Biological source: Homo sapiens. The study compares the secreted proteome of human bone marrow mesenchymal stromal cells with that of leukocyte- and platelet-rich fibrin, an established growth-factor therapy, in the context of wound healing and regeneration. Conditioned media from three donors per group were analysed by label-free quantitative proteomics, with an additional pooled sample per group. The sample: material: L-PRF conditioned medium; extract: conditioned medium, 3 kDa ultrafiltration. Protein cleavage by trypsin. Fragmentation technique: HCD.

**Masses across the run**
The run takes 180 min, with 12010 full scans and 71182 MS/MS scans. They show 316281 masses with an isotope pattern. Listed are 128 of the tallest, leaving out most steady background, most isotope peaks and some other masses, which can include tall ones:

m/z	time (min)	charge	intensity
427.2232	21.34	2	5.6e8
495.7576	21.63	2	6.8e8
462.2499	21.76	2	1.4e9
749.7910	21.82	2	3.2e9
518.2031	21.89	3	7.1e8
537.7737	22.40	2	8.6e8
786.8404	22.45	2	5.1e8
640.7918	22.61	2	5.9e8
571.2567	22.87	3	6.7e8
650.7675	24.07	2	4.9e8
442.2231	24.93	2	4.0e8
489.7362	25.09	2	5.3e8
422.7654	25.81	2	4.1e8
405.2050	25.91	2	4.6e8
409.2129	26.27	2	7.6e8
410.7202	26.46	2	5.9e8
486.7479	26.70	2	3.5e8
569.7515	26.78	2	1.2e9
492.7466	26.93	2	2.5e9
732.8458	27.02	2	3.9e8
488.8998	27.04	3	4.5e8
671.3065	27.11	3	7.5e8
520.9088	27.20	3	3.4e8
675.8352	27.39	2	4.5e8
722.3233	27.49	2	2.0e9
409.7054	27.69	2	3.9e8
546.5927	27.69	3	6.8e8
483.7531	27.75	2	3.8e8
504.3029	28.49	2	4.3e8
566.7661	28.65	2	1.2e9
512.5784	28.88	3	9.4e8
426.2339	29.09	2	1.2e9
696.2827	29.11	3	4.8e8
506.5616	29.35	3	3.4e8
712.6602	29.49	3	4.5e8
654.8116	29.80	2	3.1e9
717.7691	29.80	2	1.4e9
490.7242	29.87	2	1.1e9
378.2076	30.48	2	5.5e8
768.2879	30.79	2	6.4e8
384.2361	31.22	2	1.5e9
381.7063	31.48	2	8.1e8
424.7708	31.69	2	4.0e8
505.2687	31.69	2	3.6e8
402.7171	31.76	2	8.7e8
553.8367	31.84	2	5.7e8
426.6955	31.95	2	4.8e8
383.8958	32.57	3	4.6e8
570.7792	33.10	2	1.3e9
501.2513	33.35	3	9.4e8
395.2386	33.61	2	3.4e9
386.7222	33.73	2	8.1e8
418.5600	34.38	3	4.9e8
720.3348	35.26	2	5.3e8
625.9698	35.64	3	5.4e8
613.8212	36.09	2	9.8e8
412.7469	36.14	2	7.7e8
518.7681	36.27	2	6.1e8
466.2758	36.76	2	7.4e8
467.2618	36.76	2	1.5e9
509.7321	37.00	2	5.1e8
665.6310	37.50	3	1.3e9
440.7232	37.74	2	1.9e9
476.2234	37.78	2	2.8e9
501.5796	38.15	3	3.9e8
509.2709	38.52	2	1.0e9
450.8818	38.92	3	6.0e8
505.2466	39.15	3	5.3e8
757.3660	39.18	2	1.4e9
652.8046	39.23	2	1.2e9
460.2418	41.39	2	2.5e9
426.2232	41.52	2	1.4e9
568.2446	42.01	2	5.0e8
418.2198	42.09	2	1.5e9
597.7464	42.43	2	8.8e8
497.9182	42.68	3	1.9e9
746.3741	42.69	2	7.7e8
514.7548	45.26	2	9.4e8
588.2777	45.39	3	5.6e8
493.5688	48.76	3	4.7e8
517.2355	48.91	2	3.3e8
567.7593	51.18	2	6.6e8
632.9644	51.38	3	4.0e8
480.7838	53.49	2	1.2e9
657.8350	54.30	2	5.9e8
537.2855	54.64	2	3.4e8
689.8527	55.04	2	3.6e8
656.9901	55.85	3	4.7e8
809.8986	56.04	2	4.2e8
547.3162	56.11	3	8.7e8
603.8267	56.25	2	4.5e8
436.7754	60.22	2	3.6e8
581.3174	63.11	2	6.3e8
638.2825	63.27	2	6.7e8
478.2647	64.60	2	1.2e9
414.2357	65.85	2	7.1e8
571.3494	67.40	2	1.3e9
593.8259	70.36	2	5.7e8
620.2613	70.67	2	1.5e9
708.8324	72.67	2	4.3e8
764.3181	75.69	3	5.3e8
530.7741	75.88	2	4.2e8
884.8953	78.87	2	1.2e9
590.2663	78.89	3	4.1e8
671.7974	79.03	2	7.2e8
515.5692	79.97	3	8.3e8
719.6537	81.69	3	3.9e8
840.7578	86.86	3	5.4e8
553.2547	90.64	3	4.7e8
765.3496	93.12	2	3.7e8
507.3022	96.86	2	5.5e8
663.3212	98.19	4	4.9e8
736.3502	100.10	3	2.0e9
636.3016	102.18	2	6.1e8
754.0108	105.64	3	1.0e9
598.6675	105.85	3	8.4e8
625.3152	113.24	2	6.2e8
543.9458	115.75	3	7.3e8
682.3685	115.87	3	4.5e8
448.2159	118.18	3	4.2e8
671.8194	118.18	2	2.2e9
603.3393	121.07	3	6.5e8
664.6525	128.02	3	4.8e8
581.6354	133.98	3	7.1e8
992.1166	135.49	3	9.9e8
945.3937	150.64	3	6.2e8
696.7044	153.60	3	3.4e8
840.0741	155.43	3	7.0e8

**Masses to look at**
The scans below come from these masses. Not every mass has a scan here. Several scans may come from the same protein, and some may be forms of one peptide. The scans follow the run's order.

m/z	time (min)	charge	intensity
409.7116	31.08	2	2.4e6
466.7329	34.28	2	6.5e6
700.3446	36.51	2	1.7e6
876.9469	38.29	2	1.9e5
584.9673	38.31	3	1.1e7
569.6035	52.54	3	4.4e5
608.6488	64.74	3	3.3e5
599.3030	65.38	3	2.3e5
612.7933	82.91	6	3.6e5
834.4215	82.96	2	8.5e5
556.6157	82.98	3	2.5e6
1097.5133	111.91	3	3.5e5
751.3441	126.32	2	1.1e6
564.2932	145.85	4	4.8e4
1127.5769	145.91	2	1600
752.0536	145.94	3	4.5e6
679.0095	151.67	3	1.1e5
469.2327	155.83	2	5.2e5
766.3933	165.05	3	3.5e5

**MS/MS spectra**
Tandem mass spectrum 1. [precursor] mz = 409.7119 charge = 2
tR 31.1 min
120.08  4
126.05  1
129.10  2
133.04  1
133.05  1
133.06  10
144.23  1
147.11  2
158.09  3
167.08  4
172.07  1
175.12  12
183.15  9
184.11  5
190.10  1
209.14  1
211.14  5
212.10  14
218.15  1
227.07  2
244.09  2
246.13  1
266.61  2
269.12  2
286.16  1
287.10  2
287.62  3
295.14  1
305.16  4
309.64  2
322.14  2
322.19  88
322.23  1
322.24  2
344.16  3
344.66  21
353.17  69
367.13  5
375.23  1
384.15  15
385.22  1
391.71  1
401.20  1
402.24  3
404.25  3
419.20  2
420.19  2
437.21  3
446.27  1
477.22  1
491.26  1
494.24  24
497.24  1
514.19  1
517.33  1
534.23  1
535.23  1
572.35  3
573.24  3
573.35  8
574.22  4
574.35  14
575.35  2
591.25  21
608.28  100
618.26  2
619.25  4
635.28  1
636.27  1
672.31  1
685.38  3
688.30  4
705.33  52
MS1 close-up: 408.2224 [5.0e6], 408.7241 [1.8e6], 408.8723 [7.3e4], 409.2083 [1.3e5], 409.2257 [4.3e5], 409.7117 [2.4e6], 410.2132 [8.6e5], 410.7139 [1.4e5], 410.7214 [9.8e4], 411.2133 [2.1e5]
Candidates, best first: {"LPNGDFR": 0.99}
Source protein: Complement C1r subcomponent (C1R, P00736) (or a close relative)
Peak identities: 175.12 y_1+ +R | 322.19 y_2+ +F | 437.21 y_3+ +D | 494.24 y_4+ +G | 608.28 y_5+ +N | 705.33 y_6+ +P | 353.17 y_6++ | 211.14 b_2+ +LP | 497.24 b_5+ +NGD | 158.09 y_1-NH3+ | 305.16 y_2-NH3+ | 419.20 y_3-H2O+ | 591.25 y_5-NH3+ | 688.30 y_6-NH3+ | 344.16 y_6-H2O++ | 344.66 y_6-NH3++ | 183.15 a_2+ | 401.20 precursor-NH3++ | 172.07 NG internal | 184.11 PN-CO internal | 212.10 PN internal | 269.12 PNG internal | 287.10 NGD internal | 384.15 PNGD internal | 120.08 F immonium

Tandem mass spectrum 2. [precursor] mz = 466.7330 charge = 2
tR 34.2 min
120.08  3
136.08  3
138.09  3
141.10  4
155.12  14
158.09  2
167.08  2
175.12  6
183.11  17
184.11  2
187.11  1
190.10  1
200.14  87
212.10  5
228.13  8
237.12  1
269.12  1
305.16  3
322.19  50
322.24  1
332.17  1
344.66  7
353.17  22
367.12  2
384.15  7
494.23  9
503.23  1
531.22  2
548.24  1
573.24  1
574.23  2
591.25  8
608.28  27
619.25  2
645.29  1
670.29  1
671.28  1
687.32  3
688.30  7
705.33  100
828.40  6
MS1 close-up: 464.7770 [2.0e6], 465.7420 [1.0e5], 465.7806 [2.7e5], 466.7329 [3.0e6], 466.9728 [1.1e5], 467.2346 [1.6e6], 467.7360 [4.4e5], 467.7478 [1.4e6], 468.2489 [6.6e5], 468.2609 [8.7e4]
Compared with scan 1, the neutral mass is about 114.04 Da heavier. Recurring here: scan 1's y_1+, y_2+, y_4+, y_5+, y_6+ and y_6++.
Candidates, best first: {"NLPNGDFR": 0.99}
Source protein: Complement C1r subcomponent (C1R, P00736)
Peak identities: 175.12 y_1+ +R | 322.19 y_2+ +F | 494.23 y_4+ +GD | 608.28 y_5+ +N | 705.33 y_6+ +P | 353.17 y_6++ | 228.13 b_2+ +NL | 158.09 y_1-NH3+ | 305.16 y_2-NH3+ | 591.25 y_5-NH3+ | 687.32 y_6-H2O+ | 688.30 y_6-NH3+ | 344.66 y_6-NH3++ | 200.14 a_2+ | 184.11 PN-CO internal | 212.10 PN internal | 269.12 PNG internal | 384.15 PNGD internal | 531.22 PNGDF internal | 120.08 F immonium

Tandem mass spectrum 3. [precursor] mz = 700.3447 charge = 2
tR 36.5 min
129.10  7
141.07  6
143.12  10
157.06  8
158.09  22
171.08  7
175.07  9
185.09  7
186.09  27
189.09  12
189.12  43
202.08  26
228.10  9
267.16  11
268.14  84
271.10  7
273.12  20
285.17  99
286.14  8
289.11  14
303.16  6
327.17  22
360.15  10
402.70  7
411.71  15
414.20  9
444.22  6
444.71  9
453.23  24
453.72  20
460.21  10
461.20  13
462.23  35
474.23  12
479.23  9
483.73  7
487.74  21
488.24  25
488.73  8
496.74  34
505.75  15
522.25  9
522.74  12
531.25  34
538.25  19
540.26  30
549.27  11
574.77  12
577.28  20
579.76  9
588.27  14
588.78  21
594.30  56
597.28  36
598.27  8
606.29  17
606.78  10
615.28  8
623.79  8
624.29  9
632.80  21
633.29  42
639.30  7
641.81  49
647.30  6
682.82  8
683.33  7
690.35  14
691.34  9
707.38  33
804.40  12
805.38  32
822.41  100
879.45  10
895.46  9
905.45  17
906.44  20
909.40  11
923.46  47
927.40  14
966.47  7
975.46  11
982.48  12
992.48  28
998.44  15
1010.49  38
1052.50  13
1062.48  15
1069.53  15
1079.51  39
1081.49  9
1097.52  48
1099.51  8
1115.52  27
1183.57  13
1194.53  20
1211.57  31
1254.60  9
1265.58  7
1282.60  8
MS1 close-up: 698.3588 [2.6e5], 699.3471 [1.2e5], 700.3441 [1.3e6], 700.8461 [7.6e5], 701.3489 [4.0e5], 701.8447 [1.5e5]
Candidates, best first: {"QRPPDLDTSSNAV": 0.99}
Source protein: Complement C1r subcomponent (C1R, P00736)
Peak identities: 189.12 y_2+ +AV | 303.16 y_3+ +N | 1115.52 y_11+ | 285.17 b_2+ +QR | 594.30 b_5+ +PPD | 707.38 b_6+ +L | 822.41 b_7+ +D | 411.71 b_7++ | 923.46 b_8+ +T | 462.23 b_8++ | 1010.49 b_9+ +S | 505.75 b_9++ | 1097.52 b_10+ +S | 549.27 b_10++ | 1211.57 b_11+ +N | 606.29 b_11++ | 1282.60 b_12+ +A | 641.81 b_12++ | 286.14 y_3-NH3+ | 460.21 y_5-NH3+ | 1254.60 y_12-NH3+ | 267.16 b_2-H2O+ | 268.14 b_2-NH3+ | 577.28 b_5-NH3+ | 690.35 b_6-NH3+ | 804.40 b_7-H2O+ | 805.38 b_7-NH3+ | 402.70 b_7-H2O++ | 905.45 b_8-H2O+ | 453.23 b_8-H2O++ | 453.72 b_8-NH3++ | 992.48 b_9-H2O+ | 496.74 b_9-H2O++ | 1079.51 b_10-H2O+ | 540.26 b_10-H2O++ | 1194.53 b_11-NH3+ | 597.28 b_11-H2O++ | 1265.58 b_12-NH3+ | 632.80 b_12-H2O++ | 633.29 b_12-NH3++ | 895.46 a_8+ | 1069.53 a_10+ | 1183.57 a_11+ | 691.34 precursor-H2O++ | 157.06 SS-H2O internal | 158.09 NA-CO internal | 171.08 TS-H2O internal | 175.07 SS internal | 186.09 NA internal | 189.09 TS internal | 202.08 SN internal | 271.10 SSN-H2O internal | 273.12 SNA internal | 289.11 SSN internal | 360.15 SSNA internal | 538.25 PPDLD internal | 639.30 PPDLDT internal

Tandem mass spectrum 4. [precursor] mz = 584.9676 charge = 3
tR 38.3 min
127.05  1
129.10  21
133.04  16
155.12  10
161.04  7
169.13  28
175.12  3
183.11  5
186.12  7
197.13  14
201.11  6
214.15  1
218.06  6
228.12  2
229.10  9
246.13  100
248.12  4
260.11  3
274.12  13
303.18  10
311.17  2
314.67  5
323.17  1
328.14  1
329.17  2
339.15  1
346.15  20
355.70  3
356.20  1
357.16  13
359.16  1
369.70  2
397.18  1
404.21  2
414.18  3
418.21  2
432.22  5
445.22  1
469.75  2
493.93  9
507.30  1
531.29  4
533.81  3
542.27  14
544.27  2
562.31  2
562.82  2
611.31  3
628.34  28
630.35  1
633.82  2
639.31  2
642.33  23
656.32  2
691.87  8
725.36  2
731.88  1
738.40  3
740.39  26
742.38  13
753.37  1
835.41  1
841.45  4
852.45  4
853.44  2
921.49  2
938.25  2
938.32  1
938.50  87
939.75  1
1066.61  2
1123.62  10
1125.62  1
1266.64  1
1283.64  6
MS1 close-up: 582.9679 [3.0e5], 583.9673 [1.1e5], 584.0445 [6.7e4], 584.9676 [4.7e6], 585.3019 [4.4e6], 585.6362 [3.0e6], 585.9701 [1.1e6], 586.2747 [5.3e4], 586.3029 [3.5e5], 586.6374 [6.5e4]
Candidates, best first: {"C[Carbamidomethyl]LPVC[Carbamidomethyl]GKPVNPVEQR": 0.99}
Source protein: Complement C1r subcomponent (C1R, P00736)
Peak identities: 175.12 y_1+ +R | 303.18 y_2+ +Q | 432.22 y_3+ +E | 531.29 y_4+ +V | 628.34 y_5+ +P | 314.67 y_5++ | 742.38 y_6+ +N | 841.45 y_7+ +V | 938.50 y_8+ +P | 469.75 y_8++ | 1066.61 y_9+ +K | 533.81 y_9++ | 1123.62 y_10+ +G | 562.31 y_10++ | 1283.64 y_11+ +C[Carbamidomethyl] | 642.33 y_11++ | 691.87 y_12++ +V | 740.39 y_13++ +P | 493.93 y_13+++ | 274.12 b_2+ +C[Carbamidomethyl]L | 611.31 y_5-NH3+ | 725.36 y_6-NH3+ | 921.49 y_8-NH3+ | 633.82 y_11-NH3++ | 731.88 y_13-NH3++ | 133.04 a_1+ | 246.13 a_2+ | 169.13 PV-CO internal | 186.12 GK internal | 197.13 PV internal | 218.06 C[Carbamidomethyl]G internal | 260.11 VC[Carbamidomethyl] internal | 311.17 PVN internal | 346.15 C[Carbamidomethyl]GK internal | 357.16 PVC[Carbamidomethyl] internal | 414.18 PVC[Carbamidomethyl]G internal | 445.22 VC[Carbamidomethyl]GK internal | 542.27 PVC[Carbamidomethyl]GK internal | 562.82 y_10++ isotope

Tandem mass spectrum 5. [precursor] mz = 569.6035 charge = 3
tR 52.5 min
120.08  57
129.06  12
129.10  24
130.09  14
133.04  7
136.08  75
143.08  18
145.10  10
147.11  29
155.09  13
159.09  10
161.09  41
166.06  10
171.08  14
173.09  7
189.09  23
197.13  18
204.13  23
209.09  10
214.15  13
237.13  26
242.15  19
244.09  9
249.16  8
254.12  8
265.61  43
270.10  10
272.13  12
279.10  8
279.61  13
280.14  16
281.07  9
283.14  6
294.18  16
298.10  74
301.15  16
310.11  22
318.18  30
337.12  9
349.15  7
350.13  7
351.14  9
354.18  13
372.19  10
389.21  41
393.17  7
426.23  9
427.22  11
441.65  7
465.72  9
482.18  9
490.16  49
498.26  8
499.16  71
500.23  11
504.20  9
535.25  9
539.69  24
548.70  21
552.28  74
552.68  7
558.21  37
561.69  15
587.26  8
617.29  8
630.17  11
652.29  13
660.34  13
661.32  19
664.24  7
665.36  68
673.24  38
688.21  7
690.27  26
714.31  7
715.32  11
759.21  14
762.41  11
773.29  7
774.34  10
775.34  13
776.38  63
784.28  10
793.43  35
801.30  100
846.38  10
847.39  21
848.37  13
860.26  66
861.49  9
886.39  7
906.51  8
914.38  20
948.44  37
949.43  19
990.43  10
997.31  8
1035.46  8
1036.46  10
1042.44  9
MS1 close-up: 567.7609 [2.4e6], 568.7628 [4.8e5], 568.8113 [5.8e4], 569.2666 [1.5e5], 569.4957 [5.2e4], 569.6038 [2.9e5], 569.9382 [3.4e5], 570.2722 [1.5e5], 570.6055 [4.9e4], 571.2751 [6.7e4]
Candidates, best first: {"HC[Carbamidomethyl]PYDQLQIYANGK": 0.99}
Source protein: Complement C1r subcomponent (C1R, P00736)
Peak identities: 147.11 y_1+ +K | 204.13 y_2+ +G | 318.18 y_3+ +N | 389.21 y_4+ +A | 552.28 y_5+ +Y | 665.36 y_6+ +I | 793.43 y_7+ +Q | 906.51 y_8+ +L | 298.10 b_2+ +HC[Carbamidomethyl] | 558.21 b_4+ +PY | 279.61 b_4++ | 673.24 b_5+ +D | 337.12 b_5++ | 801.30 b_6+ +Q | 914.38 b_7+ +L | 1042.44 b_8+ +Q | 129.10 y_1-H2O+ | 130.09 y_1-NH3+ | 301.15 y_3-NH3+ | 372.19 y_4-NH3+ | 535.25 y_5-NH3+ | 776.38 y_13-H2O++ | 784.28 b_6-NH3+ | 270.10 a_2+ | 886.39 a_7+ | 214.15 QL-CO internal | 242.15 QL internal | 244.09 DQ internal | 279.10 YD internal | 349.15 YAN internal | 617.29 PYDQL internal | 133.04 C(cam) immonium | 136.08 Y immonium

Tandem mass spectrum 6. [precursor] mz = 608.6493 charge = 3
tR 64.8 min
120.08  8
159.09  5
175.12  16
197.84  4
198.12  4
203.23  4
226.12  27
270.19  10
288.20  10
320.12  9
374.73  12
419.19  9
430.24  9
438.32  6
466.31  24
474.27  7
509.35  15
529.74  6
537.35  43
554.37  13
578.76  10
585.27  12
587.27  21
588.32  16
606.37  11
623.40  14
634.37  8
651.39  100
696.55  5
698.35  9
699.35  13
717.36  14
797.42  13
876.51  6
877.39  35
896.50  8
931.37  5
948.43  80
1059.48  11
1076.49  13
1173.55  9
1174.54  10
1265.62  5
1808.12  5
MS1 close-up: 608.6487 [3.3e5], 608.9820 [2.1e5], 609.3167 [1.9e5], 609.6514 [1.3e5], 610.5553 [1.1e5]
Candidates, best first: {"RLPVANPQAC[Carbamidomethyl]ENWLR": 0.99}
Source protein: Complement C1r subcomponent (C1R, P00736)
Peak identities: 175.12 y_1+ +R | 288.20 y_2+ +L | 588.32 y_4+ +NW | 717.36 y_5+ +E | 877.39 y_6+ +C[Carbamidomethyl] | 948.43 y_7+ +A | 1076.49 y_8+ +Q | 1173.55 y_9+ +P | 587.27 y_9++ | 270.19 b_2+ +RL | 466.31 b_4+ +PV | 537.35 b_5+ +A | 651.39 b_6+ +N | 374.73 b_7++ +P | 876.51 b_8+ +Q | 699.35 y_5-H2O+ | 529.74 y_8-H2O++ | 578.76 y_9-NH3++ | 634.37 b_6-NH3+ | 430.24 b_8-NH3++ | 509.35 a_5+ | 623.40 a_6+ | 198.12 PQ-CO internal | 226.12 PQ internal | 159.09 W immonium | 1174.54 y_9+ isotope

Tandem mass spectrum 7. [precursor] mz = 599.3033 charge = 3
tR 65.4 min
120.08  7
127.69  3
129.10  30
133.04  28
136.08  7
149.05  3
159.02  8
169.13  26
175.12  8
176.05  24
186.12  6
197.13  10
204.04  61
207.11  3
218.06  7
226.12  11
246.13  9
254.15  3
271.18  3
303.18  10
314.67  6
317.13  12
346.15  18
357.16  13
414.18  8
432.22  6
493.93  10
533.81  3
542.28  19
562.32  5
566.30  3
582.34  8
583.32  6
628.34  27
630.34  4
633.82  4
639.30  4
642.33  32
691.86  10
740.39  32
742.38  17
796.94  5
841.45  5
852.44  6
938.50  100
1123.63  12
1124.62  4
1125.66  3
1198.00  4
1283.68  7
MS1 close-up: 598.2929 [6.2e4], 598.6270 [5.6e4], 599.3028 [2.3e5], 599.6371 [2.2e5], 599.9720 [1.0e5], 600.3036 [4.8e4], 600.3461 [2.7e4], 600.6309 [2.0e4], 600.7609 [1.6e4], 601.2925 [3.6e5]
Compared with scan 4, the neutral mass is about 43.01 Da heavier. Recurring here: scan 4's y_8+, y_9++, y_10+, y_10++, y_11++, y_12++, y_13++ and y_13+++. Shifted by that mass: scan 4's b_2+ to 317.13.
Candidates, best first: {"[Carbamyl]-C[Carbamidomethyl]LPVC[Carbamidomethyl]GKPVNPVEQR": 0.90}
Source protein: Complement C1r subcomponent (C1R, P00736)
Peak identities: 175.12 y_1+ +R | 303.18 y_2+ +Q | 432.22 y_3+ +E | 628.34 y_5+ +PV | 314.67 y_5++ | 742.38 y_6+ +N | 841.45 y_7+ +V | 938.50 y_8+ +P | 533.81 y_9++ +K | 1123.63 y_10+ +G | 562.32 y_10++ | 642.33 y_11++ +C[Carbamidomethyl] | 691.86 y_12++ +V | 740.39 y_13++ +P | 493.93 y_13+++ | 796.94 y_14++ +L | 204.04 b_1+ +[Carbamyl]-C[Carbamidomethyl] | 317.13 b_2+ +L | 414.18 b_3+ +P | 633.82 y_11-NH3++ | 176.05 a_1+ | 169.13 PV-CO internal | 186.12 GK internal | 197.13 PV internal | 218.06 C[Carbamidomethyl]G internal | 346.15 C[Carbamidomethyl]GK internal | 357.16 PVC[Carbamidomethyl] internal | 542.28 PVC[Carbamidomethyl]GK internal | 133.04 C(cam) immonium

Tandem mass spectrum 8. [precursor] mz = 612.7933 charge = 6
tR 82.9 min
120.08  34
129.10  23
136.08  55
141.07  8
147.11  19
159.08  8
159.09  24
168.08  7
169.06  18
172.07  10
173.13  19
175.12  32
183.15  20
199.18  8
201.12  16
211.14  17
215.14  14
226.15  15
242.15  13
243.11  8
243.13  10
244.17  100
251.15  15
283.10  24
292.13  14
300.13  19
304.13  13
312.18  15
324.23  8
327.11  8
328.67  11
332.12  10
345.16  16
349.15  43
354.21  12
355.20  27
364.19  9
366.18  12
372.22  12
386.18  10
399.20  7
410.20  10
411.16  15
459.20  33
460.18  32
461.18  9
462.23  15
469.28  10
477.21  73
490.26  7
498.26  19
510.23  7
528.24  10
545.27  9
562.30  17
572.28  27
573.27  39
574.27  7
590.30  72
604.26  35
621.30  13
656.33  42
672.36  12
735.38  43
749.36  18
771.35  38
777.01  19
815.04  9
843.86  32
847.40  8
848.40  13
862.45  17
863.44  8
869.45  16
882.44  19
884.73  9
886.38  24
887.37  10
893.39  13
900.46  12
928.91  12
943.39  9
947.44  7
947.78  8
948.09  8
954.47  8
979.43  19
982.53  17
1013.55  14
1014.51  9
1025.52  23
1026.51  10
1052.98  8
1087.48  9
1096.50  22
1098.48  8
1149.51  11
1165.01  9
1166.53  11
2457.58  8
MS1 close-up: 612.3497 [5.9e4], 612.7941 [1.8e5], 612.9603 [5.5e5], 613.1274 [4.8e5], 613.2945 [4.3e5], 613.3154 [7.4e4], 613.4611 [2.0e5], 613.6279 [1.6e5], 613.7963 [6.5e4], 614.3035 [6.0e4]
Candidates, best first: {"QGYQLIEGNQVLHSFTAVC[Carbamidomethyl]QDDGTWH[Carbamidomethyl]RAMPR": 0.30, "QGYQLIEGNQVLHSFTAVC[Carbamidomethyl]QDDGTWHRAM[Carbamidomethyl]PR": 0.05, "another sequence or form": 0.65}
Source protein: Complement C1r subcomponent (C1R, P00736), if the peptide is right
Peak identities under the best match: 175.12 y_1+ +R | 843.86 y_13++ | 893.39 y_14++ +V | 928.91 y_15++ +A | 979.43 y_16++ +T | 1052.98 y_17++ +F | 1096.50 y_18++ +S | 1165.01 y_19++ +H | 777.01 y_19+++ | 947.44 y_24+++ | 349.15 b_3+ +QGY | 477.21 b_4+ +Q | 590.30 b_5+ +L | 1166.53 b_30+++ | 386.18 y_3-NH3+ | 1087.48 y_18-H2O++ | 168.08 b_2-H2O+ | 169.06 b_2-NH3+ | 332.12 b_3-NH3+ | 459.20 b_4-H2O+ | 460.18 b_4-NH3+ | 572.28 b_5-H2O+ | 573.27 b_5-NH3+ | 562.30 a_5+ | 300.13 GNQ internal | 345.16 GTW internal | 399.20 GNQV internal | 462.23 GYQL internal | 120.08 F immonium | 136.08 Y immonium | 159.09 W immonium

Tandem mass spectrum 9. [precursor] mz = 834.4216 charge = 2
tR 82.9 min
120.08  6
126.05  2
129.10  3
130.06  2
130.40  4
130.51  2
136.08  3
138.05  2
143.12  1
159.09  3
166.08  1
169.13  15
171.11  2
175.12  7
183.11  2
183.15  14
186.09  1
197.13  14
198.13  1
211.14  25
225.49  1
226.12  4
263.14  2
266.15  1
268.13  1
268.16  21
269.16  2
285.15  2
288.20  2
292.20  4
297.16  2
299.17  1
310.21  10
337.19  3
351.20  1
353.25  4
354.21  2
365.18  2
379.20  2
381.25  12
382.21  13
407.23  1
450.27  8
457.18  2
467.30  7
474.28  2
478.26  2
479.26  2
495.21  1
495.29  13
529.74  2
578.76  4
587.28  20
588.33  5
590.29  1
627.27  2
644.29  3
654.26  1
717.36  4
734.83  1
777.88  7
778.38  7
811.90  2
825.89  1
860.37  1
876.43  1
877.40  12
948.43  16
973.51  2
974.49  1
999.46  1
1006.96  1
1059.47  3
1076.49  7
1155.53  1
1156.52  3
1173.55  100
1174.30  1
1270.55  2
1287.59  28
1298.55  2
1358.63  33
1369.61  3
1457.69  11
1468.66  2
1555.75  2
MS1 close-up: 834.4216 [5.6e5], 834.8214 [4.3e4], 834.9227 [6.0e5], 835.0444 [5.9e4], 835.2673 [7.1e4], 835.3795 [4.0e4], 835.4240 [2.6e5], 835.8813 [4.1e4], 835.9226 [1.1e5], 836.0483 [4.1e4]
Against scan 6, the neutral mass is about 156.10 Da lighter. Recurring here: scan 6's y_2+, y_4+, y_5+, y_6+, y_7+, y_8+, y_9+ and y_9++. Shifted by that mass: scan 6's b_4+ to 310.21 (b_3+ here), b_5+ to 381.25 (b_4+ here), b_6+ to 495.29 (b_5+ here).
Candidates, best first: {"LPVANPQAC[Carbamidomethyl]ENWLR": 0.99}
Source protein: Complement C1r subcomponent (C1R, P00736)
Peak identities: 175.12 y_1+ +R | 288.20 y_2+ +L | 474.28 y_3+ +W | 588.33 y_4+ +N | 717.36 y_5+ +E | 877.40 y_6+ +C[Carbamidomethyl] | 948.43 y_7+ +A | 1076.49 y_8+ +Q | 1173.55 y_9+ +P | 587.28 y_9++ | 1287.59 y_10+ +N | 644.29 y_10++ | 1358.63 y_11+ +A | 1457.69 y_12+ +V | 777.88 y_13++ +P | 211.14 b_2+ +LP | 310.21 b_3+ +V | 381.25 b_4+ +A | 495.29 b_5+ +N | 860.37 y_6-NH3+ | 1059.47 y_8-NH3+ | 529.74 y_8-H2O++ | 1155.53 y_9-H2O+ | 1156.52 y_9-NH3+ | 578.76 y_9-NH3++ | 1270.55 y_10-NH3+ | 292.20 b_3-H2O+ | 478.26 b_5-NH3+ | 183.15 a_2+ | 353.25 a_4+ | 467.30 a_5+ | 143.12 VA-CO internal | 169.13 PV-CO internal | 171.11 VA internal | 186.09 AN internal | 197.13 PV internal | 198.13 PQ-CO internal | 226.12 PQ internal | 268.16 PVA internal | 285.15 VAN internal | 297.16 PQA internal | 382.21 PVAN internal | 457.18 PQAC[Carbamidomethyl] internal | 479.26 PVANP internal | 159.09 W immonium | 778.38 y_13++ isotope

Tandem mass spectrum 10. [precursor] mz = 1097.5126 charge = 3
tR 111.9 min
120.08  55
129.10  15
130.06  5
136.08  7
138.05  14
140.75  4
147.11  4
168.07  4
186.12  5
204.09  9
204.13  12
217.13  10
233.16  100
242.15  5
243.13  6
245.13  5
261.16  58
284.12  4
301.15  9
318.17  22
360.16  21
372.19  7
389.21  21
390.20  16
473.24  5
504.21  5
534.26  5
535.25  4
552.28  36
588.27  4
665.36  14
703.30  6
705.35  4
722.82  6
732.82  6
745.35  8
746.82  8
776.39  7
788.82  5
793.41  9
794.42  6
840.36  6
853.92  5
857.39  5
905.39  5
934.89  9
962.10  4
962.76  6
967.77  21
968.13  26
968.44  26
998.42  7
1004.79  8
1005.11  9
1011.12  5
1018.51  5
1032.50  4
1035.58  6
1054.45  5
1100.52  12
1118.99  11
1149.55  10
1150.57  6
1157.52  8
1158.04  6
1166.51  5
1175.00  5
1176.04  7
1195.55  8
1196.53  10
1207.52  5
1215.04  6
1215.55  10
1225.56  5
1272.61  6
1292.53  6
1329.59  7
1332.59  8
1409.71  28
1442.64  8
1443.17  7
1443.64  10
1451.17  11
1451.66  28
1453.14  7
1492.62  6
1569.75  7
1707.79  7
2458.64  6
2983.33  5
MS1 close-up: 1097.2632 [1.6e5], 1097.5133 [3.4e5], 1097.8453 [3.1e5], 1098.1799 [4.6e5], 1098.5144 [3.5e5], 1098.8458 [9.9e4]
Against scan 5, the neutral mass is about 1583.73 Da heavier. Shared peaks include that scan's y_1+, y_2+, y_3+, y_4+, y_5+ and y_6+.
Candidates, best first: {"FLEPFDIDDHQQVHC[Carbamidomethyl]PYDQLQIYANGK": 0.99}
Source protein: Complement C1r subcomponent (C1R, P00736)
Peak identities: 147.11 y_1+ +K | 204.13 y_2+ +G | 318.17 y_3+ +N | 389.21 y_4+ +A | 552.28 y_5+ +Y | 665.36 y_6+ +I | 793.41 y_7+ +Q | 1409.71 y_12+ | 705.35 y_12++ | 1569.75 y_13+ +C[Carbamidomethyl] | 853.92 y_14++ +H | 1157.52 y_19++ | 1215.04 y_20++ +D | 1451.17 y_24++ | 261.16 b_2+ +FL | 390.20 b_3+ +E | 1451.66 b_23++ | 129.10 y_1-H2O+ | 186.12 y_2-H2O+ | 301.15 y_3-NH3+ | 535.25 y_5-NH3+ | 776.39 y_7-NH3+ | 372.19 b_3-H2O+ | 1442.64 b_23-H2O++ | 1443.17 b_23-NH3++ | 233.16 a_2+ | 217.13 PF-CO internal | 242.15 QL internal | 243.13 LE internal | 245.13 PF internal | 360.16 PFD internal | 473.24 PFDI internal | 504.21 PYDQ internal | 588.27 PFDID internal | 745.35 PYDQLQ internal | 120.08 F immonium | 136.08 Y immonium

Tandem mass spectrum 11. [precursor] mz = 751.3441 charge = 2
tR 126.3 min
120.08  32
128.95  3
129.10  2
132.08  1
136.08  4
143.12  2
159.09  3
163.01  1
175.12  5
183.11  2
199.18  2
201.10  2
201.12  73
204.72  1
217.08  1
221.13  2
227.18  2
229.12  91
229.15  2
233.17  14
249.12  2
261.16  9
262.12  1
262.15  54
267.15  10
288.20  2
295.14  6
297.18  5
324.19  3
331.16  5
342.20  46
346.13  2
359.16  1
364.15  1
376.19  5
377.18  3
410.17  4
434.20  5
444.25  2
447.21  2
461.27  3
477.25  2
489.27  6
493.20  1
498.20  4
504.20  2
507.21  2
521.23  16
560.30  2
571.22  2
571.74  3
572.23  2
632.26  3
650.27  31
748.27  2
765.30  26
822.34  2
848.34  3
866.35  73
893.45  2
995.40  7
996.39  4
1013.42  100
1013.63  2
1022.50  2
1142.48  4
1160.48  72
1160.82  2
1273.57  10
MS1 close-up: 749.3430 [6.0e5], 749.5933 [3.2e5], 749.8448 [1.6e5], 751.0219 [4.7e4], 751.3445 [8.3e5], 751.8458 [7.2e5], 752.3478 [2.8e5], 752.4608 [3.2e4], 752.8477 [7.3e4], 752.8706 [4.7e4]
Candidates, best first: {"DLLFFTDESGDSR": 0.99}
Source protein: Complement C1r subcomponent (C1R, P00736)
Peak identities: 175.12 y_1+ +R | 262.15 y_2+ +S | 377.18 y_3+ +D | 434.20 y_4+ +G | 521.23 y_5+ +S | 650.27 y_6+ +E | 765.30 y_7+ +D | 866.35 y_8+ +T | 1013.42 y_9+ +F | 507.21 y_9++ | 1160.48 y_10+ +F | 1273.57 y_11+ +L | 229.12 b_2+ +DL | 342.20 b_3+ +L | 489.27 b_4+ +F | 359.16 y_3-H2O+ | 504.20 y_5-NH3+ | 632.26 y_6-H2O+ | 748.27 y_7-NH3+ | 848.34 y_8-H2O+ | 995.40 y_9-H2O+ | 996.39 y_9-NH3+ | 498.20 y_9-H2O++ | 1142.48 y_10-H2O+ | 571.74 y_10-H2O++ | 572.23 y_10-NH3++ | 324.19 b_3-H2O+ | 201.12 a_2+ | 461.27 a_4+ | 199.18 LL-CO internal | 217.08 TD internal | 221.13 FT-CO internal | 227.18 LL internal | 233.17 LF-CO internal | 249.12 FT internal | 261.16 LF internal | 267.15 FF-CO internal | 295.14 FF internal | 364.15 FTD internal | 120.08 F immonium

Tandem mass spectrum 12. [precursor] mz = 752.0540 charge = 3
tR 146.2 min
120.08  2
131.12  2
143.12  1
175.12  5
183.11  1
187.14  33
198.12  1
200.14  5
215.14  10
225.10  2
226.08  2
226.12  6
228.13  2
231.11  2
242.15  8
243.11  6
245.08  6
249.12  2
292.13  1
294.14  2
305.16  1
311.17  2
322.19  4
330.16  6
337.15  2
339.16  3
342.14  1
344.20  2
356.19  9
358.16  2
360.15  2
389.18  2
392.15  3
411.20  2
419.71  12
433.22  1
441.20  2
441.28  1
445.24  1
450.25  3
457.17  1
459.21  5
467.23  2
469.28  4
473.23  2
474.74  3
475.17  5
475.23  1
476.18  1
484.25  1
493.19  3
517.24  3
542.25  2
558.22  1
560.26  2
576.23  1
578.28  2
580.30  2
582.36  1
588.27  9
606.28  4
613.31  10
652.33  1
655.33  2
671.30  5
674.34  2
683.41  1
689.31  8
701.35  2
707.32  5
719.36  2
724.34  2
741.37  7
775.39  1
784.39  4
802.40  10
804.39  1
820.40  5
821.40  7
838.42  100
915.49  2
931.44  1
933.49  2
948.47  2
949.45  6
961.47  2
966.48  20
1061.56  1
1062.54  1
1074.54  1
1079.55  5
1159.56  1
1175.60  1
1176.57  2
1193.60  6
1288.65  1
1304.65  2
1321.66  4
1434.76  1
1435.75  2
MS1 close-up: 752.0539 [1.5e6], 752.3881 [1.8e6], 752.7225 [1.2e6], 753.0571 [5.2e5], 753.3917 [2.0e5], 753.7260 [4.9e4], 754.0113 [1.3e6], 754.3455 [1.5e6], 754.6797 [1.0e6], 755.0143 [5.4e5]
Candidates, best first: {"TLDEFTIIQNLQPQYQFR": 0.99}
Source protein: Complement C1r subcomponent (C1R, P00736)
Peak identities: 175.12 y_1+ +R | 322.19 y_2+ +F | 613.31 y_4+ +YQ | 741.37 y_5+ +Q | 838.42 y_6+ +P | 419.71 y_6++ | 966.48 y_7+ +Q | 1079.55 y_8+ +L | 1193.60 y_9+ +N | 1321.66 y_10+ +Q | 1434.76 y_11+ +I | 215.14 b_2+ +TL | 330.16 b_3+ +D | 459.21 b_4+ +E | 606.28 b_5+ +F | 707.32 b_6+ +T | 820.40 b_7+ +I | 933.49 b_8+ +I | 1061.56 b_9+ +Q | 1175.60 b_10+ +N | 305.16 y_2-NH3+ | 433.22 y_3-NH3+ | 724.34 y_5-NH3+ | 821.40 y_6-NH3+ | 411.20 y_6-NH3++ | 949.45 y_7-NH3+ | 475.23 y_7-NH3++ | 1062.54 y_8-NH3+ | 1176.57 y_9-NH3+ | 1304.65 y_10-NH3+ | 441.20 b_4-H2O+ | 588.27 b_5-H2O+ | 689.31 b_6-H2O+ | 802.40 b_7-H2O+ | 915.49 b_8-H2O+ | 187.14 a_2+ | 578.28 a_5+ | 198.12 QP-CO internal | 200.14 NL-CO internal | 226.12 QP internal | 228.13 NL internal | 231.11 FT-H2O internal | 242.15 IQ internal | 243.11 QN internal | 245.08 DE internal | 249.12 FT internal | 292.13 QY internal | 356.19 IQN internal | 358.16 LDE internal | 389.18 PQY internal | 392.15 DEF internal | 469.28 IIQN internal | 484.25 QNLQ internal | 493.19 DEFT internal | 517.24 QPQY internal | 120.08 F immonium | 1435.75 y_11+ isotope

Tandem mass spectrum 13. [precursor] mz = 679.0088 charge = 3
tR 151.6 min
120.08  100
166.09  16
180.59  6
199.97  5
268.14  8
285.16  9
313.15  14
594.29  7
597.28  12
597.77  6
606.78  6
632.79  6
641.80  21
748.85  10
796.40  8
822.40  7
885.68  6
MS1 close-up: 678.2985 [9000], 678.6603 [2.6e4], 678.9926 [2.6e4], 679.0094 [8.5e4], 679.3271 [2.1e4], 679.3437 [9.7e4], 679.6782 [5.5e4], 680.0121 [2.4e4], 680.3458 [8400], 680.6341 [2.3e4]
Against scan 3, this peptide measures about 635.33 Da heavier. The peaks in common include that scan's b_2+, b_5+, b_7+ and b_12++.
Candidates, best first: {"QRPPDLDTSSNAVDLLFF": 0.90}
Source protein: Complement C1r subcomponent (C1R, P00736)
Peak identities: 166.09 y_1+ +F | 313.15 y_2+ +F | 285.16 b_2+ +QR | 594.29 b_5+ +PPD | 822.40 b_7+ +LD | 641.80 b_12++ | 748.85 b_14++ +VD | 268.14 b_2-NH3+ | 597.28 b_11-H2O++ | 597.77 b_11-NH3++ | 632.79 b_12-H2O++ | 796.40 b_15-H2O++ | 120.08 F immonium

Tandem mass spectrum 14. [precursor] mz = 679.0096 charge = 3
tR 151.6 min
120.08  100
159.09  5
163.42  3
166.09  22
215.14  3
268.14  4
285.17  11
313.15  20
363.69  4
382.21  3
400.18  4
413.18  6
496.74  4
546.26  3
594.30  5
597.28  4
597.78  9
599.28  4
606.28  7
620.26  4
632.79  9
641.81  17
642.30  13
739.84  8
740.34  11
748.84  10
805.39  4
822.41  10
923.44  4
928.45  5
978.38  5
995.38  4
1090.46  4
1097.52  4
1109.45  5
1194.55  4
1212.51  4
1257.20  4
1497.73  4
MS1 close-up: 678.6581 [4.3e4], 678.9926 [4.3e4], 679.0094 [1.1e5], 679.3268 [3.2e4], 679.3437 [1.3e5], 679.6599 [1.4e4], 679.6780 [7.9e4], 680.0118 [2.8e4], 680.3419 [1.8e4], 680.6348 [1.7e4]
Same precursor as scan 13 and at about the same time. Recurring here: scan 13's b_2+, b_5+, b_7+, b_12++, b_14++, y_1+ and y_2+.
Candidates, best first: {"QRPPDLDTSSNAVDLLFF": 0.99}
Source protein: Complement C1r subcomponent (C1R, P00736)
Peak identities: 166.09 y_1+ +F | 313.15 y_2+ +F | 285.17 b_2+ +QR | 594.30 b_5+ +PPD | 822.41 b_7+ +LD | 1097.52 b_10+ +TSS | 606.28 b_11++ +N | 641.81 b_12++ +A | 748.84 b_14++ +VD | 805.39 b_15++ +L | 268.14 b_2-NH3+ | 496.74 b_9-H2O++ | 1194.55 b_11-NH3+ | 597.28 b_11-H2O++ | 597.78 b_11-NH3++ | 632.79 b_12-H2O++ | 739.84 b_14-H2O++ | 740.34 b_14-NH3++ | 120.08 F immonium

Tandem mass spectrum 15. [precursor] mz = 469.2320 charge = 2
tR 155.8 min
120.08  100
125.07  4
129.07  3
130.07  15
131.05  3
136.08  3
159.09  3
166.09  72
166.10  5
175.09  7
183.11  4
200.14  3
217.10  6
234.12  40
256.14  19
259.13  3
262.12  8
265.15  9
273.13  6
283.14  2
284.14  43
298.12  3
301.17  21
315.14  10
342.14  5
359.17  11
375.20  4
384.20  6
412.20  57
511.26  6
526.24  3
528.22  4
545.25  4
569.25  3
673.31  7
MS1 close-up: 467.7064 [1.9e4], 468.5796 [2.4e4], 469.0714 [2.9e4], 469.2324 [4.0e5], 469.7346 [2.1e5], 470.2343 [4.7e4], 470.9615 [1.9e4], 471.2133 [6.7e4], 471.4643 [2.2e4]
Candidates, best first: {"NFPWQVF": 0.95}
Source protein: Complement C1r subcomponent (C1R, P00736) (or a close relative)
Peak identities: 166.09 y_1+ +F | 265.15 y_2+ +V | 262.12 b_2+ +NF | 359.17 b_3+ +P | 545.25 b_4+ +W | 673.31 b_5+ +Q | 342.14 b_3-NH3+ | 528.22 b_4-NH3+ | 234.12 a_2+ | 256.14 PW-CO internal | 284.14 PW internal | 315.14 WQ internal | 412.20 PWQ internal | 511.26 PWQV internal | 120.08 F immonium | 159.09 W immonium

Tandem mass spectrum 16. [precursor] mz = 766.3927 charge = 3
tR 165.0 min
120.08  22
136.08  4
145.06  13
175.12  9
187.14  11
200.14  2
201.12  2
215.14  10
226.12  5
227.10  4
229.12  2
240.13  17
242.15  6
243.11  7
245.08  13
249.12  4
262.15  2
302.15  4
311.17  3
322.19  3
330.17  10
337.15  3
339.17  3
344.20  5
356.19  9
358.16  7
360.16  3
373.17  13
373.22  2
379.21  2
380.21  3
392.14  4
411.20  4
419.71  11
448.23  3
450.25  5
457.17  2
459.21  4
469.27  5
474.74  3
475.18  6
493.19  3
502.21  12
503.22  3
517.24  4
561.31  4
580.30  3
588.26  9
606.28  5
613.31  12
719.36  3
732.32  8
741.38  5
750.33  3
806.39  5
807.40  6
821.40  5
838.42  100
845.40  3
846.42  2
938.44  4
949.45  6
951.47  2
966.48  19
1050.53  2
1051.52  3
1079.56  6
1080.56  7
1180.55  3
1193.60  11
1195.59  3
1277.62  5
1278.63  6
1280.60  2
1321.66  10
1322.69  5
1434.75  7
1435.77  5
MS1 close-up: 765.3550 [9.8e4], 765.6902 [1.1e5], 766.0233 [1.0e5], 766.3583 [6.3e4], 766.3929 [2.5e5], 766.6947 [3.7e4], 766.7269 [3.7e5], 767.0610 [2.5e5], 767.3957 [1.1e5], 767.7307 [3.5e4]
Relative to scan 12, this peptide measures about 43.02 Da heavier. Recurring here: scan 12's y_4+, y_6+, y_6++, y_7+, y_8+, y_9+, y_10+ and y_11+. Moved by the same mass: scan 12's b_3+ to 373.17, b_4+ to 502.21, b_6+ to 750.33.
Candidates, best first: {"[Carbamyl]-TLDEFTIIQNLQPQYQFR": 0.85, "another sequence or form": 0.15}
Source protein: Complement C1r subcomponent (C1R, P00736)
Peak identities: 175.12 y_1+ +R | 322.19 y_2+ +F | 450.25 y_3+ +Q | 613.31 y_4+ +Y | 838.42 y_6+ +PQ | 419.71 y_6++ | 966.48 y_7+ +Q | 1079.56 y_8+ +L | 1193.60 y_9+ +N | 1321.66 y_10+ +Q | 1434.75 y_11+ +I | 145.06 b_1+ +[Carbamyl]-T | 373.17 b_3+ +LD | 502.21 b_4+ +E | 750.33 b_6+ +FT | 821.40 y_6-NH3+ | 411.20 y_6-NH3++ | 949.45 y_7-NH3+ | 240.13 b_2-H2O+ | 732.32 b_6-H2O+ | 845.40 b_7-H2O+ | 187.14 TI-CO internal | 201.12 LD-CO internal | 215.14 TI internal | 226.12 QP internal | 229.12 LD internal | 242.15 IQ internal | 243.11 QN internal | 245.08 DE internal | 249.12 FT internal | 356.19 IQN internal | 358.16 LDE internal | 392.14 DEF internal | 469.27 IIQN internal | 493.19 DEFT internal | 120.08 F immonium | 136.08 Y immonium

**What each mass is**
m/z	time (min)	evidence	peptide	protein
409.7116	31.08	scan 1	LPNGDFR	C1R (or a close relative)
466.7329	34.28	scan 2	NLPNGDFR	C1R
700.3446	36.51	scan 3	QRPPDLDTSSNAV	C1R
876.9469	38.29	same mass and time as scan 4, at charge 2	C[Carbamidomethyl]LPVC[Carbamidomethyl]GKPVNPVEQR	C1R
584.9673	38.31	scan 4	C[Carbamidomethyl]LPVC[Carbamidomethyl]GKPVNPVEQR	C1R
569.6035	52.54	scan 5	HC[Carbamidomethyl]PYDQLQIYANGK	C1R
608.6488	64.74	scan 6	RLPVANPQAC[Carbamidomethyl]ENWLR	C1R
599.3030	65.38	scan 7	[Carbamyl]-C[Carbamidomethyl]LPVC[Carbamidomethyl]GKPVNPVEQR	C1R
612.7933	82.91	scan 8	QGYQLIEGNQVLHSFTAVC[Carbamidomethyl]QDDGTWH[Carbamidomethyl]RAMPR (only a guess)	C1R, if the peptide is right
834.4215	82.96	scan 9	LPVANPQAC[Carbamidomethyl]ENWLR	C1R
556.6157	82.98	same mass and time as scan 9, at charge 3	LPVANPQAC[Carbamidomethyl]ENWLR	C1R
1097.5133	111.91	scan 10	FLEPFDIDDHQQVHC[Carbamidomethyl]PYDQLQIYANGK	C1R
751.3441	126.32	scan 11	DLLFFTDESGDSR	C1R
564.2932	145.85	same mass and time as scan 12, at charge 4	TLDEFTIIQNLQPQYQFR	C1R
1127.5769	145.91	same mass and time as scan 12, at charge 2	TLDEFTIIQNLQPQYQFR	C1R
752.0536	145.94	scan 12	TLDEFTIIQNLQPQYQFR	C1R
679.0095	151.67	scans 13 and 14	QRPPDLDTSSNAVDLLFF	C1R
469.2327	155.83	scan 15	NFPWQVF	C1R (or a close relative)
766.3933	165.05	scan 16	[Carbamyl]-TLDEFTIIQNLQPQYQFR	C1R

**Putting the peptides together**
- Scans 1, 2, 3, 4, 5, 6, 7, 9, 10, 11, 12, 13, 14, 15 and 16: 12 peptides of Complement C1r subcomponent (C1R, P00736). These scans cover residues 236-262, 271-296, 314-331, 381-388, 447-461, 474-480 and 611-625 of its 705 residues. 2 of the peptides could also come from a close relative. Scan 8 may belong here too.